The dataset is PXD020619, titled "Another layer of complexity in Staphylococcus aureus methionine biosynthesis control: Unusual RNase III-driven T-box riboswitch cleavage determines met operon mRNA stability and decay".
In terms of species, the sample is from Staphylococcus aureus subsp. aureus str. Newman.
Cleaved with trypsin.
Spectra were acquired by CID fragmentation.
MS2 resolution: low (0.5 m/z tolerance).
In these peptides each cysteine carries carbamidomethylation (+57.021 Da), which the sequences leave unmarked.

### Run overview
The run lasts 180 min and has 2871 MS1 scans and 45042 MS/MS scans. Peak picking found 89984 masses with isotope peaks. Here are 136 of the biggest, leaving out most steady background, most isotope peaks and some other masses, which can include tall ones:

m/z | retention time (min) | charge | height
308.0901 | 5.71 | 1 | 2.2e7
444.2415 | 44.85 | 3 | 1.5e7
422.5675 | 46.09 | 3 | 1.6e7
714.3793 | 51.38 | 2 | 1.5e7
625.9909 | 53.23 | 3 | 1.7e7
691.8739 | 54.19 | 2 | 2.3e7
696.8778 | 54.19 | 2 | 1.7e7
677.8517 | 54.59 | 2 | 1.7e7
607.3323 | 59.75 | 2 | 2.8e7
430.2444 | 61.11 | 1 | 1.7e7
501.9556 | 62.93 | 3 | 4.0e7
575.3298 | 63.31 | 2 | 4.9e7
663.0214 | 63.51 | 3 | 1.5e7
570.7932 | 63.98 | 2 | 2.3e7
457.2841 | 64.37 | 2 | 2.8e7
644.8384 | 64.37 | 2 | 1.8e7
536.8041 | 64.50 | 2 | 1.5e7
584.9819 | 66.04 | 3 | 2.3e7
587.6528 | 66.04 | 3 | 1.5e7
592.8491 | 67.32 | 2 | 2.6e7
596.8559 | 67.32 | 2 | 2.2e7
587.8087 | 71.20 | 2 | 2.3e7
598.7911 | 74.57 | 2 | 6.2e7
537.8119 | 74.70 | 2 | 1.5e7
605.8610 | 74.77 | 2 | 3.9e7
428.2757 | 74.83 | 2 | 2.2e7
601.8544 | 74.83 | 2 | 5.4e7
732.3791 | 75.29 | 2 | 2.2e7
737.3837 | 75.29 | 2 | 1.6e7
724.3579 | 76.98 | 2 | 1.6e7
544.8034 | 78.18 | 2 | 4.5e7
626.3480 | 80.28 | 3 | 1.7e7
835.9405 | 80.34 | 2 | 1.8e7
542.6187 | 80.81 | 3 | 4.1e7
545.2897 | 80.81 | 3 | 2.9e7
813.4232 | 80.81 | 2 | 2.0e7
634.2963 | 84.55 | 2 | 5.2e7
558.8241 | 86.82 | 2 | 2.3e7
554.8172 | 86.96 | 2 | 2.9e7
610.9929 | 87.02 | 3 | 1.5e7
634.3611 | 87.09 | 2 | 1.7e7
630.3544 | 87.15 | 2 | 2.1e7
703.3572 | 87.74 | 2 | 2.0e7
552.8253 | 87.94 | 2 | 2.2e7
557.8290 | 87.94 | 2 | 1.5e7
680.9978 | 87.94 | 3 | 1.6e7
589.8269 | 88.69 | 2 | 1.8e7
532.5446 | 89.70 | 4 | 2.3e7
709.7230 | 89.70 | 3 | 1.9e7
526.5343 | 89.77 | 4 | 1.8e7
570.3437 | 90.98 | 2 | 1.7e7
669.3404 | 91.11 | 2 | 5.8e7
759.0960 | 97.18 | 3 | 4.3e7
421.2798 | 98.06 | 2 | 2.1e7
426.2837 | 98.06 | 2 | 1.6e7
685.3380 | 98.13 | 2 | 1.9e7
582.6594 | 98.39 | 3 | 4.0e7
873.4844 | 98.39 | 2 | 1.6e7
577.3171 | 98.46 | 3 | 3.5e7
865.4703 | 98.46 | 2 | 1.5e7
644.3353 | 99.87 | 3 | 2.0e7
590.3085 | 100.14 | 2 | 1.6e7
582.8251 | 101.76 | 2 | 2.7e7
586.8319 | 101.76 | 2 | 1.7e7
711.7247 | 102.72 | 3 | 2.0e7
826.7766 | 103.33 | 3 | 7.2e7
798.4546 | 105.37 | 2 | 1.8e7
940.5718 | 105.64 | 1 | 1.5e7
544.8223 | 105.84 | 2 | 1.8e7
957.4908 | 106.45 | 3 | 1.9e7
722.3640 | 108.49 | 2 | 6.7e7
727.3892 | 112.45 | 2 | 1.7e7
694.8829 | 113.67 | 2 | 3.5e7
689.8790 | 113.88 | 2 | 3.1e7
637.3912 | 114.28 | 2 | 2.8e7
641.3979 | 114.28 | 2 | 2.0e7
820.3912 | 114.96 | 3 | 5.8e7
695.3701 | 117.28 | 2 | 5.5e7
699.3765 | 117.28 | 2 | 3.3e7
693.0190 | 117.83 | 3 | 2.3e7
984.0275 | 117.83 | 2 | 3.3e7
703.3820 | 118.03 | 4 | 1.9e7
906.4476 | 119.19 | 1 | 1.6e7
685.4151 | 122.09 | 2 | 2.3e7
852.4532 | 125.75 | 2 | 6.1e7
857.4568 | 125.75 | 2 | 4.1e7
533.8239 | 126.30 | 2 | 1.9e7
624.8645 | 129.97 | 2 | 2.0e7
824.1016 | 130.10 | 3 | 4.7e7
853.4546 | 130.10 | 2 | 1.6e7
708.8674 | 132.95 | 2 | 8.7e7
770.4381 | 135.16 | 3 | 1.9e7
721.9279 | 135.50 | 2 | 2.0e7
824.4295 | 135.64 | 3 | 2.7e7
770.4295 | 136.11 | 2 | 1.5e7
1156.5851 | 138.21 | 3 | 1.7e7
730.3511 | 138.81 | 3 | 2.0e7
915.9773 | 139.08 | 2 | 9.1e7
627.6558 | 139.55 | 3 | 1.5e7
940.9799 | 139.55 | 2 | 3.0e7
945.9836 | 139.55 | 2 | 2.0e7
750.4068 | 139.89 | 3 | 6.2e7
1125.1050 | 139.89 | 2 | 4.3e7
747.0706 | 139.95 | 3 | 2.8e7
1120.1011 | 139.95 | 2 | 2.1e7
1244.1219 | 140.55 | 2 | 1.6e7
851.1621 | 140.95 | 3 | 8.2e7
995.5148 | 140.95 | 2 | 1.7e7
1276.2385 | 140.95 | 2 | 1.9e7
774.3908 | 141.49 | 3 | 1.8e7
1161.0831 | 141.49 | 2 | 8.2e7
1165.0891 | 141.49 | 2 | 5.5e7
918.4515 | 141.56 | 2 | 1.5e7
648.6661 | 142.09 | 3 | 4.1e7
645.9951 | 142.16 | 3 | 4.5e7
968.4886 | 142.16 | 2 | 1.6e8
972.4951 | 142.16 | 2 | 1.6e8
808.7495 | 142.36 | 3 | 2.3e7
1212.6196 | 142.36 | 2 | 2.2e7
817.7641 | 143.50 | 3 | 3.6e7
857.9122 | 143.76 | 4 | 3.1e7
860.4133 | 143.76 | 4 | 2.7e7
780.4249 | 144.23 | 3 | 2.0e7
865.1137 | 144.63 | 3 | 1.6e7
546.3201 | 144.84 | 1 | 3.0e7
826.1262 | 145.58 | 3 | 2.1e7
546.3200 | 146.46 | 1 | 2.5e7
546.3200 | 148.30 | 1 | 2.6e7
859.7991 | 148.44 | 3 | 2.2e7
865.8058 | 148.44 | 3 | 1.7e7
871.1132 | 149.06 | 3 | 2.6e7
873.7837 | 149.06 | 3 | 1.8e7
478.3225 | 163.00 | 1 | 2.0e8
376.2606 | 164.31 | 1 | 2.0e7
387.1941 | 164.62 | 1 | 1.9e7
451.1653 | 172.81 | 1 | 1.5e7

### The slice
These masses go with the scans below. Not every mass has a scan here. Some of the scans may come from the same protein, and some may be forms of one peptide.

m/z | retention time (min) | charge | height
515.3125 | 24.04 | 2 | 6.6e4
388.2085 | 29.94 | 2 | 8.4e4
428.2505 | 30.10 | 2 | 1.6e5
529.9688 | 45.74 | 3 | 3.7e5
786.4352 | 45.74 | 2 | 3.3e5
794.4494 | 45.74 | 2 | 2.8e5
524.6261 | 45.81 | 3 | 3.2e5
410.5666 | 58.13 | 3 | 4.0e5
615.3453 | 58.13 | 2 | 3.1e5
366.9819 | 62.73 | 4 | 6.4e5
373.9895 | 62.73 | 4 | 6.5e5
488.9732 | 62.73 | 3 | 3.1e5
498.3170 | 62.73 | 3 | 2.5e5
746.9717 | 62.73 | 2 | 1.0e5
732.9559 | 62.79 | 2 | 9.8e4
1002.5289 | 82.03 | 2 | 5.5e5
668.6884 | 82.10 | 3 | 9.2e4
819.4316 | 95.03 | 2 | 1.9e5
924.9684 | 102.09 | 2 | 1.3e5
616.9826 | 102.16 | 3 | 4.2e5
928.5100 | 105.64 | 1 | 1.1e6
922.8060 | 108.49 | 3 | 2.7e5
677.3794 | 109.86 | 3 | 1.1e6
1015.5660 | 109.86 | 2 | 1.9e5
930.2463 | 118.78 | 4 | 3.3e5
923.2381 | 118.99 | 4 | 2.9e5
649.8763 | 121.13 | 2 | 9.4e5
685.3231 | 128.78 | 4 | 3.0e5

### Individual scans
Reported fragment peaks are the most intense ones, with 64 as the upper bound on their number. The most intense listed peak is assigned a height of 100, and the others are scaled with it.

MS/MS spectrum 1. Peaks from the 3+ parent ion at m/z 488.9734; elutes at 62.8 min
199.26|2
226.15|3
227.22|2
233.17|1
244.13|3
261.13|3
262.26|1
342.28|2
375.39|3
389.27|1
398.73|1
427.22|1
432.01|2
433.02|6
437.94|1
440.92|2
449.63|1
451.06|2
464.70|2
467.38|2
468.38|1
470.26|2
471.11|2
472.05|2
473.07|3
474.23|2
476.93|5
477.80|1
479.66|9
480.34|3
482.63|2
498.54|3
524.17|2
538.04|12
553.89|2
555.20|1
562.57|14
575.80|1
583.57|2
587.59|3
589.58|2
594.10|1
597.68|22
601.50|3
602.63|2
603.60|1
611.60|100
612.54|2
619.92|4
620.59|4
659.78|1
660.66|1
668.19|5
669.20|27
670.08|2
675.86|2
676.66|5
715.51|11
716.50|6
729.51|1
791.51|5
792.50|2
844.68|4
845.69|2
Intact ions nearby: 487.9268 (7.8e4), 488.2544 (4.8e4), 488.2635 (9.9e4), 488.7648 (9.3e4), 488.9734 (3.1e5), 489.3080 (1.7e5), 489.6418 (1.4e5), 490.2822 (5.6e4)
Candidate: LIDRPIRPLFPK
Confidence in the match: 0.99
Could also be: none
From: Polyribonucleotide nucleotidyltransferase (pnp, A6QGH3)
Peak assignments: 611.60: b10²⁺, 562.57: y9²⁺, 538.04: b9²⁺, 433.02: b7²⁺, 676.66: y11²⁺, 619.92: y10²⁺, 244.13: y2, 480.34: b4-H2O, 601.50: y5, 498.54: b4

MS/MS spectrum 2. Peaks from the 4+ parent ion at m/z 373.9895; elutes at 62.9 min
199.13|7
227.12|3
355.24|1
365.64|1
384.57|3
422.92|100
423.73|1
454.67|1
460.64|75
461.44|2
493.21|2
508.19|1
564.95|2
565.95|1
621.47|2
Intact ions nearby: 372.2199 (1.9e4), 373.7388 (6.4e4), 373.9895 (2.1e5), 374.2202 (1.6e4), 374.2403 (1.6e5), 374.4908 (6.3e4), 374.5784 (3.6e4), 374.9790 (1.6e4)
Candidate: LIDR(+10.01)PIR(+10.01)PLFPK(+8.01)
Confidence in the match: 0.98
Could also be: none
From: Polyribonucleotide nucleotidyltransferase (pnp, A6QGH3)
Peak assignments: 422.92: y10³⁺, 460.64: y11³⁺, 199.13: a2, 384.57: y9³⁺, 227.12: b2, 621.47: b10²⁺

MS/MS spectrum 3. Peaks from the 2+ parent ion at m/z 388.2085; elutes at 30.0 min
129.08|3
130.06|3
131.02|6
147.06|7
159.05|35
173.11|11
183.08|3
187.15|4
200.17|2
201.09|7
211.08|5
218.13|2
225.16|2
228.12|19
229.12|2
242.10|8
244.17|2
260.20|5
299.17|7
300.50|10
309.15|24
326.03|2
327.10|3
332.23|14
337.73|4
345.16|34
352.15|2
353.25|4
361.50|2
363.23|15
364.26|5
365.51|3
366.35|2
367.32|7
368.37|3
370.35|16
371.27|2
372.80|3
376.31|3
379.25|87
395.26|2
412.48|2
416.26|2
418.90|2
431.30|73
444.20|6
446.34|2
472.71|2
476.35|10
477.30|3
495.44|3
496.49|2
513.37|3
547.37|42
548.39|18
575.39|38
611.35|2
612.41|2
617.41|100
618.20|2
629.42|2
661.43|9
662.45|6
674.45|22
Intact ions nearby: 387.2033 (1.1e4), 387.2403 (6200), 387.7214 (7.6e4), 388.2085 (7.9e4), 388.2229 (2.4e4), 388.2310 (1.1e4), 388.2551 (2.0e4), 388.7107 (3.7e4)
Candidate: TGWVNAK
Confidence in the match: 0.99
Could also be: none
From: Bifunctional autolysin (atl, P0C5Z8)
Peak assignments: 617.41: y5, 379.25: prec-H2O²⁺, 431.30: y4, 345.16: b3, 309.15: y5²⁺, 674.45: y6, 332.23: y3, 147.06: y1, 131.02: a2, 444.20: b4, 337.73: y6²⁺, 327.10: b3-H2O, 416.26: a4, 218.13: y2, 629.42: b6, 611.35: b6-H2O

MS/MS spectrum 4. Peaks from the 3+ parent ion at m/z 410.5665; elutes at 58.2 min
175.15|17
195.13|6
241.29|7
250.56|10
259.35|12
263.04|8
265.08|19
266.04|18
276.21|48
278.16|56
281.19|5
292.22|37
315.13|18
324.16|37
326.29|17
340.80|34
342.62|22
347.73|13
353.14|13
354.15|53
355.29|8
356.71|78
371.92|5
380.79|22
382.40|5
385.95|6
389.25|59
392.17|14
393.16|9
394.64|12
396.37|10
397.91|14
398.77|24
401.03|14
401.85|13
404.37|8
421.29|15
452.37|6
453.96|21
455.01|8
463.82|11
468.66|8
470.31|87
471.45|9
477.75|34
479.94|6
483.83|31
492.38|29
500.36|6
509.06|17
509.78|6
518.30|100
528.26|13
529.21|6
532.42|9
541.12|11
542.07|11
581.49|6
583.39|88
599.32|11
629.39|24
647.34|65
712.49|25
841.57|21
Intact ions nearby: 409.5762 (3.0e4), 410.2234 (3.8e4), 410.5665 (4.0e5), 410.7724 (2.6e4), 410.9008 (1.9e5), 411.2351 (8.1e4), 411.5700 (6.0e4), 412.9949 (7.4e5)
Candidate: AREIIEEITR
Confidence in the match: 0.99
Could also be: none
From: Polyribonucleotide nucleotidyltransferase (pnp, A6QGH3)
Peak assignments: 518.30: y4, 583.39: b5, 470.31: b4, 356.71: b6²⁺, 647.34: y5, 389.25: y3, 276.21: y2, 324.16: y5²⁺, 292.22: b5²⁺, 477.75: b8²⁺, 712.49: b6, 629.39: y5-H2O, 380.79: y6²⁺, 841.57: b7, 175.15: y1, 421.29: b7²⁺, 347.73: b6-H2O²⁺, 528.26: b9²⁺, 471.45: b4 M+1, 195.13: y3²⁺, 452.37: b4-H2O, 500.36: y4-H2O, 371.92: y6-H2O²⁺

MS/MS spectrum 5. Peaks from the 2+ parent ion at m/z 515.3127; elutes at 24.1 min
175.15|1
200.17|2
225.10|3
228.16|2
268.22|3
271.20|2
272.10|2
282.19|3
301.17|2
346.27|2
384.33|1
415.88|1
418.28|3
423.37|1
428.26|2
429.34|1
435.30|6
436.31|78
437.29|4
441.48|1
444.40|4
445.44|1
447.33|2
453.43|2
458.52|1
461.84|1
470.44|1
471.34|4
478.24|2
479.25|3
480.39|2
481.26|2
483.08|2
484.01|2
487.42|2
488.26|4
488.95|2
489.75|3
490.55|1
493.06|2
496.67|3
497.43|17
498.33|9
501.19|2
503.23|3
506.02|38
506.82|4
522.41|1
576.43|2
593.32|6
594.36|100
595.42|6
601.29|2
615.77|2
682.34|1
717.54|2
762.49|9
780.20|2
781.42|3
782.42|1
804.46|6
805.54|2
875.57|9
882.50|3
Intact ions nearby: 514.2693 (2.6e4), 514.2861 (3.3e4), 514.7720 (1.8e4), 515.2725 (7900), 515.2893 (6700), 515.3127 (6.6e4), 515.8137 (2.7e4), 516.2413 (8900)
Candidate: R(+10.01)LAQDPALK(+8.01)
Confidence in the match: 0.90
Could also be: none
From: Bifunctional autolysin (atl, P0C5Z8)
Peak assignments: 594.36: b5, 436.31: y4, 506.02: prec-H2O²⁺, 762.49: b7, 875.57: b8, 595.42: b5 M+1, 437.29: y4 M+1, 268.22: y2, 418.28: y4-H2O, 479.25: b4, 576.43: b5-H2O

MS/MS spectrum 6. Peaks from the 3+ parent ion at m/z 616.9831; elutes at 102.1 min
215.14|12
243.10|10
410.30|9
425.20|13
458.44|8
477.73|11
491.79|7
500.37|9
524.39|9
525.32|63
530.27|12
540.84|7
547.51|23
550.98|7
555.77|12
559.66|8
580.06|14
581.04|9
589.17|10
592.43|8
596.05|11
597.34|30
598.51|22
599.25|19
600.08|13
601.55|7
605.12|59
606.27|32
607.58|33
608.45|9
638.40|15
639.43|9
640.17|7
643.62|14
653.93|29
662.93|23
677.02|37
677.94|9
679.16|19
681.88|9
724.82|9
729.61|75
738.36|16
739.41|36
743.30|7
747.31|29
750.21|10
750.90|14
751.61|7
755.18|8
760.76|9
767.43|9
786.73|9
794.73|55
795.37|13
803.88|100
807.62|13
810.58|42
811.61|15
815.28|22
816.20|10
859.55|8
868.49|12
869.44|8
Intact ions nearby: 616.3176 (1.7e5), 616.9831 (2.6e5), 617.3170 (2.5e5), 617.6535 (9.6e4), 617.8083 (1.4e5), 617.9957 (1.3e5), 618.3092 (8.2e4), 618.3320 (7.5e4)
Candidate: LEIMNHMLQTIDQPR(+10.01)
Confidence in the match: 0.99
Could also be: none
From: Polyribonucleotide nucleotidyltransferase (pnp, A6QGH3)
Peak assignments: 803.88: y13²⁺, 525.32: y4, 739.41: y6, 747.31: y12²⁺, 662.93: b11²⁺, 738.36: b6, 638.40: y5, 868.49: y14²⁺, 215.14: a2, 555.77: b9²⁺, 243.10: b2, 681.88: y11²⁺, 410.30: y3, 601.55: b5, 491.79: b8²⁺

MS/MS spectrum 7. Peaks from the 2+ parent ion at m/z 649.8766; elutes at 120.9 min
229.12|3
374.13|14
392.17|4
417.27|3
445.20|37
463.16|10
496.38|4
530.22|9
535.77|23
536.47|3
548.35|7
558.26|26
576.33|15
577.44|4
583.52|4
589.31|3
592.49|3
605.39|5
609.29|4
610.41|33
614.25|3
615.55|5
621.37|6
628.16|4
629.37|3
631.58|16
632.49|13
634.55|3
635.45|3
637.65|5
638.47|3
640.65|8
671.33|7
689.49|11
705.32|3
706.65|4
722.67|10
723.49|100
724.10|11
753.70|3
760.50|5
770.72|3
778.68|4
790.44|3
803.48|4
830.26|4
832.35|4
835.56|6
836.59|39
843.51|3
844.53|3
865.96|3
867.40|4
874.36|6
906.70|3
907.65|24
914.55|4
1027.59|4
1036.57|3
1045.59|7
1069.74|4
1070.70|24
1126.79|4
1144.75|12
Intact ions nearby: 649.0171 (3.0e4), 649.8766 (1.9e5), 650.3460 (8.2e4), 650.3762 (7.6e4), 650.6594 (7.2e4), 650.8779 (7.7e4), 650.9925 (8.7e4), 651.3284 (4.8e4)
Candidate: EVYAILNELVK(+8.01)
Confidence in the match: 0.99
Could also be: none
From: Polyribonucleotide nucleotidyltransferase (pnp, A6QGH3)
Peak assignments: 723.49: y6, 836.59: y7, 445.20: b4-H2O, 610.41: y5, 558.26: b5-H2O, 1070.70: y9, 907.65: y8, 535.77: y9²⁺, 576.33: b5, 374.13: b3-H2O, 1144.75: b10, 689.49: b6, 463.16: b4, 1045.59: b9, 671.33: b6-H2O, 548.35: a5, 914.55: b8-H2O, 803.48: b7, 1027.59: b9-H2O, 392.17: b3, 577.44: b5 M+1, 496.38: y4, 229.12: b2, 592.49: y5-H2O

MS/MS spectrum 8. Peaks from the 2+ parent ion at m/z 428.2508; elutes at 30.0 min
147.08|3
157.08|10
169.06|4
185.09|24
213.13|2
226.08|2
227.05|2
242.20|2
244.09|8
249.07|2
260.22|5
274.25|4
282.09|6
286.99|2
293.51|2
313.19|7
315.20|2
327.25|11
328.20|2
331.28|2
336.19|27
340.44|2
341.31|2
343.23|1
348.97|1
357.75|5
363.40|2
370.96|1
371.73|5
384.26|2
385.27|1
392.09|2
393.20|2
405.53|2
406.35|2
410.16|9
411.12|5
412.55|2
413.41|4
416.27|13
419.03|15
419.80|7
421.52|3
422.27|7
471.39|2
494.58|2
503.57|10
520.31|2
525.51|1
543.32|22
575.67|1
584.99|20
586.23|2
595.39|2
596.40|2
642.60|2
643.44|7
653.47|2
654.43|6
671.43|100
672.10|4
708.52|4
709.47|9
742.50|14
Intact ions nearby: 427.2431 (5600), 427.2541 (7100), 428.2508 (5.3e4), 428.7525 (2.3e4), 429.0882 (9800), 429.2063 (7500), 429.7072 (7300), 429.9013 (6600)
Candidate: LAQDPALK
Confidence in the match: 0.85
Could also be: none
From: Bifunctional autolysin (atl, P0C5Z8)
Peak assignments: 671.43: y6, 336.19: y6²⁺, 185.09: b2, 543.32: y5, 419.03: prec-H2O²⁺, 742.50: y7, 327.25: y6-H2O²⁺, 157.08: a2, 709.47: b7, 410.16: b4-H2O, 654.43: y6-NH3, 371.73: y7²⁺, 260.22: y2, 147.08: y1, 653.47: y6-H2O, 331.28: y3

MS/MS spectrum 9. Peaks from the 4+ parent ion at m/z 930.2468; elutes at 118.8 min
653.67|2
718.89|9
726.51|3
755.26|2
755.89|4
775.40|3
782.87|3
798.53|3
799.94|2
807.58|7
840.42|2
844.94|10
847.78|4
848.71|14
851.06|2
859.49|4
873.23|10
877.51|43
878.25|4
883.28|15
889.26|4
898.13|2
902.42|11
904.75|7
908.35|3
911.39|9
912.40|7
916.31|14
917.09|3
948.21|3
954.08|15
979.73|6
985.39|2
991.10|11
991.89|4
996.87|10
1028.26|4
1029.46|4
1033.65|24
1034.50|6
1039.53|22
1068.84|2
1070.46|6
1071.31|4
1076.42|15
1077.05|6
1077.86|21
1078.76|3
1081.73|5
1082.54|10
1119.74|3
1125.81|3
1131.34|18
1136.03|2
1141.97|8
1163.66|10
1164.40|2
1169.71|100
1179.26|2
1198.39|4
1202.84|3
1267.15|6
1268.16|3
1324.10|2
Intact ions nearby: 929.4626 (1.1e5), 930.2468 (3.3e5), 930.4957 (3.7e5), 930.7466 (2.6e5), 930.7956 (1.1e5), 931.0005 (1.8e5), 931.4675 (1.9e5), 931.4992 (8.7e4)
Candidate: LVDFQQQIVDHIQPVKQEFIPVERDEALVER
Confidence in the match: 0.99
Could also be: none
From: a variant or close relative of Polyribonucleotide nucleotidyltransferase (pnp, A6QGH3)
Peak assignments: 1169.71: y29³⁺ or b10-NH3, 877.51: y22-H2O³⁺ or y22-NH3³⁺, 1039.53: y26³⁺, 1077.86: y18²⁺, 954.08: y24³⁺, 883.28: y22³⁺, 916.31: y23³⁺, 844.94: y21³⁺, 996.87: y25³⁺, 718.89: b12²⁺ or y18³⁺, 911.39: b23³⁺, 1141.97: y19²⁺, 979.73: y16²⁺, 859.49: b7

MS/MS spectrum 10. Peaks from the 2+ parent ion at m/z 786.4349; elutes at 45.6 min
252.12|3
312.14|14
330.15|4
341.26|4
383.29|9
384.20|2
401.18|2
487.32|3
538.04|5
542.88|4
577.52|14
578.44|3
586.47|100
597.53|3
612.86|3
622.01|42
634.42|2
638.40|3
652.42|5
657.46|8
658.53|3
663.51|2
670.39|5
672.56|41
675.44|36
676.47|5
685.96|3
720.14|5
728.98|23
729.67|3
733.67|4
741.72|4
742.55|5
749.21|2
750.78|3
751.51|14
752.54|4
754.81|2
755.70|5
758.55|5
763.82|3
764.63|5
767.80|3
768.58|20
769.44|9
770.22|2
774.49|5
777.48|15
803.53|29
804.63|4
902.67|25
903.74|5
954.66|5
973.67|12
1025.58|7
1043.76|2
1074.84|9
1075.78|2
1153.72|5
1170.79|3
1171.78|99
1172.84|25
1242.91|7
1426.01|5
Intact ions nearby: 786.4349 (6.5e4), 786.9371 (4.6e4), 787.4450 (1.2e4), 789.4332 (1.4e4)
Candidate: DLTAPTAVKPTTSAAK
Confidence in the match: 0.99
Could also be: none
From: Bifunctional autolysin (atl, P0C5Z8)
Peak assignments: 586.47: y12²⁺, 1171.78: y12, 622.01: y13²⁺, 672.56: y14²⁺, 675.44: y7, 803.53: y8, 1172.84: y12 M+1, 902.67: y9, 728.98: y15²⁺, 777.48: prec-H2O²⁺, 751.51: b8-H2O, 577.52: y12-H2O²⁺, 312.14: b3-H2O, 973.67: y10, 383.29: b4-H2O, 1074.84: y11, 657.46: y7-H2O, 1242.91: y13, 903.74: y9 M+1, 1153.72: y12-H2O, 670.39: b7, 676.47: y7 M+1, 538.04: y11²⁺, 652.42: b7-H2O, 804.63: y8 M+1, 330.15: b3, 752.54: b8-H2O M+1, 658.53: y7-H2O M+1, 578.44: y6, 1075.78: y11 M+1, 384.20: b4-H2O M+1, 401.18: b4

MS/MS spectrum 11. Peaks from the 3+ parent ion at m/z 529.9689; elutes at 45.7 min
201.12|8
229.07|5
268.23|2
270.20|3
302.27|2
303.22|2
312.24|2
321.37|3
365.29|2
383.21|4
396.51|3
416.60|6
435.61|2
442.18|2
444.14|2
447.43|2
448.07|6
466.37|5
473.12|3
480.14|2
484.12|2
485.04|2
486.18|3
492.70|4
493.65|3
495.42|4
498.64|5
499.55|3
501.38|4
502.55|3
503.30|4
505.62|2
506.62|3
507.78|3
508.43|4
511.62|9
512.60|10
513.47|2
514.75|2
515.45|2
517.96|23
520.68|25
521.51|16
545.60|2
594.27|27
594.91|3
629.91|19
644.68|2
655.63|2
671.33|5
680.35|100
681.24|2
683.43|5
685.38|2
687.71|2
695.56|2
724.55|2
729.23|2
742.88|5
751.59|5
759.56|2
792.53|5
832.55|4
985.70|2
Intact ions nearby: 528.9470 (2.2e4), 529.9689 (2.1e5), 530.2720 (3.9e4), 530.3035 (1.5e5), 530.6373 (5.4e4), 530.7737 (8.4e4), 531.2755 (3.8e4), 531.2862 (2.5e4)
Candidate: DLTAPTAVK(+8.01)PTTSAAK(+8.01)
Confidence in the match: 0.99
Could also be: none
From: Bifunctional autolysin (atl, P0C5Z8)
Peak assignments: 680.35: y14²⁺, 629.91: y13²⁺, 683.43: y7, 229.07: b2, 383.21: b4-H2O, 495.42: y10²⁺

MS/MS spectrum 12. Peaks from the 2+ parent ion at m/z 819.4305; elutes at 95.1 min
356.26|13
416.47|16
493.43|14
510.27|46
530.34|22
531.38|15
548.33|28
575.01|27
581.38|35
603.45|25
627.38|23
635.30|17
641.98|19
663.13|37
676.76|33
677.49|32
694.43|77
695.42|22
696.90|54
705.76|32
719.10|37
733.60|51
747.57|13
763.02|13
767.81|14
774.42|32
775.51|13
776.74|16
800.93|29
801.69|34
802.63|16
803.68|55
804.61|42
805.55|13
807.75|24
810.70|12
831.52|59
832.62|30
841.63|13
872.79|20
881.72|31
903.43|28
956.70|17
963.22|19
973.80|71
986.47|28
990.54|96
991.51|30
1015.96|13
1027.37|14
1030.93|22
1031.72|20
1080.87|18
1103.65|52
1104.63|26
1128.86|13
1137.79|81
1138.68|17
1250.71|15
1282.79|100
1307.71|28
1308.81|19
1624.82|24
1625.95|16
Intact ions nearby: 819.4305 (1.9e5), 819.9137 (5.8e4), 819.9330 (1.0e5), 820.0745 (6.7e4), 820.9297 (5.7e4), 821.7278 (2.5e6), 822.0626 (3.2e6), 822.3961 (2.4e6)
Candidate: INQPDNDTILMVVR(+10.01)
Confidence in the match: 0.45
Could also be: none
From: Rqc2 homolog RqcH (rqcH, A0A0H3K7Q0), if the peptide is right
Peak assignments: 1282.79: y11, 705.76: y12²⁺, 627.38: y5, 641.98: y11²⁺, 956.70: y8, 356.26: b3, 841.63: y7, 763.02: y13²⁺, 810.70: prec-H2O²⁺

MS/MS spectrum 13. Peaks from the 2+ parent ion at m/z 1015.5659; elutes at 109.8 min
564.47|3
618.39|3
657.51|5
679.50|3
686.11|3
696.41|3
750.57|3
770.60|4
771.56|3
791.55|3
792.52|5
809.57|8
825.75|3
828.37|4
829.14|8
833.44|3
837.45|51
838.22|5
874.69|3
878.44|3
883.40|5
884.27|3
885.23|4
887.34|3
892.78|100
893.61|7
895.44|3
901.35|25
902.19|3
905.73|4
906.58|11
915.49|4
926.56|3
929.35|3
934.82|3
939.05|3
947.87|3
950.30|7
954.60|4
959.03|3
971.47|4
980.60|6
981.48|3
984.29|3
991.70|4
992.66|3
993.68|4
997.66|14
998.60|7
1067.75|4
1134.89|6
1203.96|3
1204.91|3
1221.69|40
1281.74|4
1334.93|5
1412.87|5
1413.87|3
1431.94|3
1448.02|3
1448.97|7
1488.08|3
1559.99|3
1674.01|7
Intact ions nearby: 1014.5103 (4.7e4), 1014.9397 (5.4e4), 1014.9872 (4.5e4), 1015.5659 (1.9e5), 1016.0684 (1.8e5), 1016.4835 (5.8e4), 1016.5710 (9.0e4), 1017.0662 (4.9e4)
Candidate: LDQPQNISIDK(+8.01)INQFLK(+8.01)
Confidence in the match: 0.99
Could also be: none
From: Bifunctional autolysin (atl, P0C5Z8)
Peak assignments: 892.78: y15-H2O²⁺, 837.45: y14²⁺, 1221.69: y10, 901.35: y15²⁺, 906.58: y7, 809.57: b7, 1448.97: y12, 1674.01: y14, 1134.89: y9, 657.51: y5, 1334.93: y11, 792.52: b7-NH3, 991.70: b9-H2O, 770.60: y6, 791.55: b7-H2O, 564.47: b5-H2O, 679.50: b6-NH3, 1204.91: y10-NH3, 1431.94: y12-NH3, 696.41: b6, 1559.99: y13-NH3

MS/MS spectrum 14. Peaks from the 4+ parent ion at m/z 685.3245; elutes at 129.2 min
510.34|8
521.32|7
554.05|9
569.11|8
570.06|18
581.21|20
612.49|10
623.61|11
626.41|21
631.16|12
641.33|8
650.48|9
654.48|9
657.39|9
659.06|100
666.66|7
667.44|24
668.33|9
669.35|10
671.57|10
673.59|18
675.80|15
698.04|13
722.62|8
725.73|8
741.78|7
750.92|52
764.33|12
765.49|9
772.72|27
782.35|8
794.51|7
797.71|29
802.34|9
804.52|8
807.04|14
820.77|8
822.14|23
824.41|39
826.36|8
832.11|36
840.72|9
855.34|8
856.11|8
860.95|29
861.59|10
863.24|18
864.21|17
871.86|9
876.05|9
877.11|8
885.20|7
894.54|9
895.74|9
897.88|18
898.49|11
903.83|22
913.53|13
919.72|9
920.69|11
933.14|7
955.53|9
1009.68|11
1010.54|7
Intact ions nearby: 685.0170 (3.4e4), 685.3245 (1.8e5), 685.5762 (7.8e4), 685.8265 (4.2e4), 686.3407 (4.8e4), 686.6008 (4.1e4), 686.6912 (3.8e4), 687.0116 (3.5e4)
Candidate: unassigned

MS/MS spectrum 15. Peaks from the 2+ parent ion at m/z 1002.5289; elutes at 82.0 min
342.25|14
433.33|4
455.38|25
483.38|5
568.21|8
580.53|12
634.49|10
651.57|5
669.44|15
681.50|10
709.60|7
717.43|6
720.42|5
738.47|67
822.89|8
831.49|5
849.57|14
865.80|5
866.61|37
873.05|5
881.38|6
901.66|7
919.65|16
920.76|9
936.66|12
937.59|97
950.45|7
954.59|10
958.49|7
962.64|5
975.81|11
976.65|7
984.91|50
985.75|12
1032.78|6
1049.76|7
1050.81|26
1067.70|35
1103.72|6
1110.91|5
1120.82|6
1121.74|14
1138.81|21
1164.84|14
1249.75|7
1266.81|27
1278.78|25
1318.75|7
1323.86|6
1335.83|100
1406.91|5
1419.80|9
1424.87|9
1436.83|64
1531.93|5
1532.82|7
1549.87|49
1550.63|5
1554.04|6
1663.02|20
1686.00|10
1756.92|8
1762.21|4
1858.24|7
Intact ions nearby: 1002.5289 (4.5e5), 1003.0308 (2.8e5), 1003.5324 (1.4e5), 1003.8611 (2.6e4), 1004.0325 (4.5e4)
Candidate: NQVILTGNNIAQGTFNATK
Confidence in the match: 0.99
Could also be: none
From: Bifunctional autolysin (atl, P0C5Z8)
Peak assignments: 1335.83: y13, 937.59: y9, 738.47: y7, 1436.83: y14, 1549.87: y15, 866.61: y8, 1067.70: b10, 1266.81: b12, 1050.81: y10, 1278.78: y12, 455.38: b4, 1138.81: b11, 1663.02: y16, 919.65: y9-H2O, 669.44: b6, 1121.74: b11-NH3, 849.57: y8-NH3, 1164.84: y11, 342.25: b3, 580.53: y5, 936.66: b9-H2O, 681.50: y6, 1686.00: b16, 954.59: b9, 920.76: y9-H2O M+1, 1419.80: y14-NH3, 1424.87: b14, 1756.92: b17, 1858.24: b18, 709.60: b7-NH3, 1049.76: b10-H2O, 1249.75: b12-NH3, 1532.82: y15-NH3, 1318.75: y13-NH3, 1554.04: b15-H2O, 1032.78: y10-H2O, 1120.82: b11-H2O, 1323.86: b13, 720.42: y7-H2O, 651.57: b6-H2O, 1531.93: y15-H2O, 1406.91: b14-H2O, 433.33: y4, 1762.21: y17

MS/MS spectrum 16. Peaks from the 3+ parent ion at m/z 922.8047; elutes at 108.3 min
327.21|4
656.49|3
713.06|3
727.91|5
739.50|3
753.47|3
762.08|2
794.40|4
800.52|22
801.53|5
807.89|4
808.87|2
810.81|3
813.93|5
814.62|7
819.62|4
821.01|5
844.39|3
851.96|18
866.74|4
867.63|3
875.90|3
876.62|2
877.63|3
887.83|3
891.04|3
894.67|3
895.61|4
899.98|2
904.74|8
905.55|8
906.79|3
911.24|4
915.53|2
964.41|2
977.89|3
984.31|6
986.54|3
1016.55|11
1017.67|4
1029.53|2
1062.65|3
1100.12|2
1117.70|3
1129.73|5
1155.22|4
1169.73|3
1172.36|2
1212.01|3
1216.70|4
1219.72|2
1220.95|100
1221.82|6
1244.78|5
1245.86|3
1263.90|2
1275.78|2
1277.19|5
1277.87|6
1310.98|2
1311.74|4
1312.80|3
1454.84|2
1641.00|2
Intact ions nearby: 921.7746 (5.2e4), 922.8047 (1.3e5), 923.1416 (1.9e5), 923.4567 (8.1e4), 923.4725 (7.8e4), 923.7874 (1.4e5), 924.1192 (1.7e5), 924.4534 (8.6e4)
Candidate: NVIPSDLTDKNDPIDITDPSGEVIAK
Confidence in the match: 0.99
Could also be: none
From: Serine-aspartate repeat-containing protein E (sdrE, O86489)
Peak assignments: 1220.95: y23²⁺, 800.52: y8, 851.96: y24³⁺, 1016.55: y10, 727.91: y14²⁺, 1277.19: y24²⁺, 1129.73: y11, 1244.78: y12, 801.53: y8 M+1, 327.21: b3, 1017.67: y10 M+1, 819.62: b15²⁺, 739.50: b7, 1245.86: y12 M+1, 1172.36: y22²⁺, 762.08: b14²⁺, 1454.84: y14, 915.53: y9

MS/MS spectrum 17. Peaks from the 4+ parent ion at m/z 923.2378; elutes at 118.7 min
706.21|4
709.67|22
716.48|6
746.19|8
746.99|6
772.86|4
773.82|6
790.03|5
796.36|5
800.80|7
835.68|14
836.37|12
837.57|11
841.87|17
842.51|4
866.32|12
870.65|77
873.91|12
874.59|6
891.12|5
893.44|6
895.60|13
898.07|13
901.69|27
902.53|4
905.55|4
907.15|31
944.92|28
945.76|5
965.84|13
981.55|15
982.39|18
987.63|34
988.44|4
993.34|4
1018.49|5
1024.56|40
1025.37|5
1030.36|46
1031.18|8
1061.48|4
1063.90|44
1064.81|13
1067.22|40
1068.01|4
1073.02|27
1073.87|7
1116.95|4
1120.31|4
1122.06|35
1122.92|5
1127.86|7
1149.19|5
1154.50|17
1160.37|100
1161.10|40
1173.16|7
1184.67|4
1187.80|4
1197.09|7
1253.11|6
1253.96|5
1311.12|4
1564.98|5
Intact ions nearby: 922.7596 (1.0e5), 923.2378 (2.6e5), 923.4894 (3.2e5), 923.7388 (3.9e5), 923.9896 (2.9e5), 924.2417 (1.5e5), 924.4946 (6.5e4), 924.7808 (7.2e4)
Candidate: LVDFQQQIVDHIQPVKQEFIPAERDEALVER
Confidence in the match: 0.99
Could also be: none
From: Polyribonucleotide nucleotidyltransferase (pnp, A6QGH3)
Peak assignments: 1160.37: y29³⁺, 1030.36: y26³⁺, 1063.90: y18²⁺, 1122.06: y28³⁺, 987.63: y8, 907.15: y23³⁺, 944.92: b16²⁺ or y24³⁺, 901.69: y15²⁺, 709.67: y18³⁺, 835.68: y21³⁺, 965.84: y16²⁺, 873.91: y22³⁺, 1127.86: y19²⁺, 716.48: y6, 1564.98: b13, 1187.80: y10, 988.44: y8 M+1

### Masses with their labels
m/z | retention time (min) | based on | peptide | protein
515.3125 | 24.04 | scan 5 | R(+10.01)LAQDPALK(+8.01) | atl
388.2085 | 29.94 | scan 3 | TGWVNAK | atl
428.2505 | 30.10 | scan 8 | LAQDPALK | atl
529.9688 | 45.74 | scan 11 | DLTAPTAVK(+8.01)PTTSAAK(+8.01) | atl
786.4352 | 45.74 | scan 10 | DLTAPTAVKPTTSAAK | atl
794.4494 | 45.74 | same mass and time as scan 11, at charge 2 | DLTAPTAVK(+8.01)PTTSAAK(+8.01) | atl
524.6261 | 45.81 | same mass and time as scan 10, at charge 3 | DLTAPTAVKPTTSAAK | atl
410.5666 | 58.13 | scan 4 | AREIIEEITR | pnp
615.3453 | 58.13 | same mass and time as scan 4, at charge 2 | AREIIEEITR | pnp
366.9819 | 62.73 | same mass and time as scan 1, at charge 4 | LIDRPIRPLFPK | pnp
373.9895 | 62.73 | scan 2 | LIDR(+10.01)PIR(+10.01)PLFPK(+8.01) | pnp
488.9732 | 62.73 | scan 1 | LIDRPIRPLFPK | pnp
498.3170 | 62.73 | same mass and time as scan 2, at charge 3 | LIDR(+10.01)PIR(+10.01)PLFPK(+8.01) | pnp
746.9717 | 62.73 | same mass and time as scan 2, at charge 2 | LIDR(+10.01)PIR(+10.01)PLFPK(+8.01) | pnp
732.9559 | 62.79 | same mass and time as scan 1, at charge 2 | LIDRPIRPLFPK | pnp
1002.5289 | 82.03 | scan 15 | NQVILTGNNIAQGTFNATK | atl
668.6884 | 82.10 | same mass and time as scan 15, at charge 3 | NQVILTGNNIAQGTFNATK | atl
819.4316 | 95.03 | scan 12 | INQPDNDTILMVVR(+10.01) (only a guess) | rqcH, if the peptide is right
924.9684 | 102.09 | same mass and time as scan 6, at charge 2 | LEIMNHMLQTIDQPR(+10.01) | pnp
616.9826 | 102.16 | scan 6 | LEIMNHMLQTIDQPR(+10.01) | pnp
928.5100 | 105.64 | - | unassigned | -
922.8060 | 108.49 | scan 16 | NVIPSDLTDKNDPIDITDPSGEVIAK | sdrE
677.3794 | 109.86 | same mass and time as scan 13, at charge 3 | LDQPQNISIDK(+8.01)INQFLK(+8.01) | atl
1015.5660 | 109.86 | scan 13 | LDQPQNISIDK(+8.01)INQFLK(+8.01) | atl
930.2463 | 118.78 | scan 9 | LVDFQQQIVDHIQPVKQEFIPVERDEALVER | a variant or close relative of pnp
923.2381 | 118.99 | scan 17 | LVDFQQQIVDHIQPVKQEFIPAERDEALVER | pnp
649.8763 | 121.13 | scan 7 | EVYAILNELVK(+8.01) | pnp
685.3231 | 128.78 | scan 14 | unassigned | -

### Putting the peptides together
- Scans 1, 2, 4, 6, 7, 9 and 17: 6 peptides of Polyribonucleotide nucleotidyltransferase (pnp, A6QGH3) or of its close relatives.
- Scans 3, 5, 8, 10, 11, 13 and 15: 6 peptides of Bifunctional autolysin (atl, P0C5Z8). These scans cover residues 886-904, 922-944, 1064-1072 and 1078-1094 of its 1255 residues.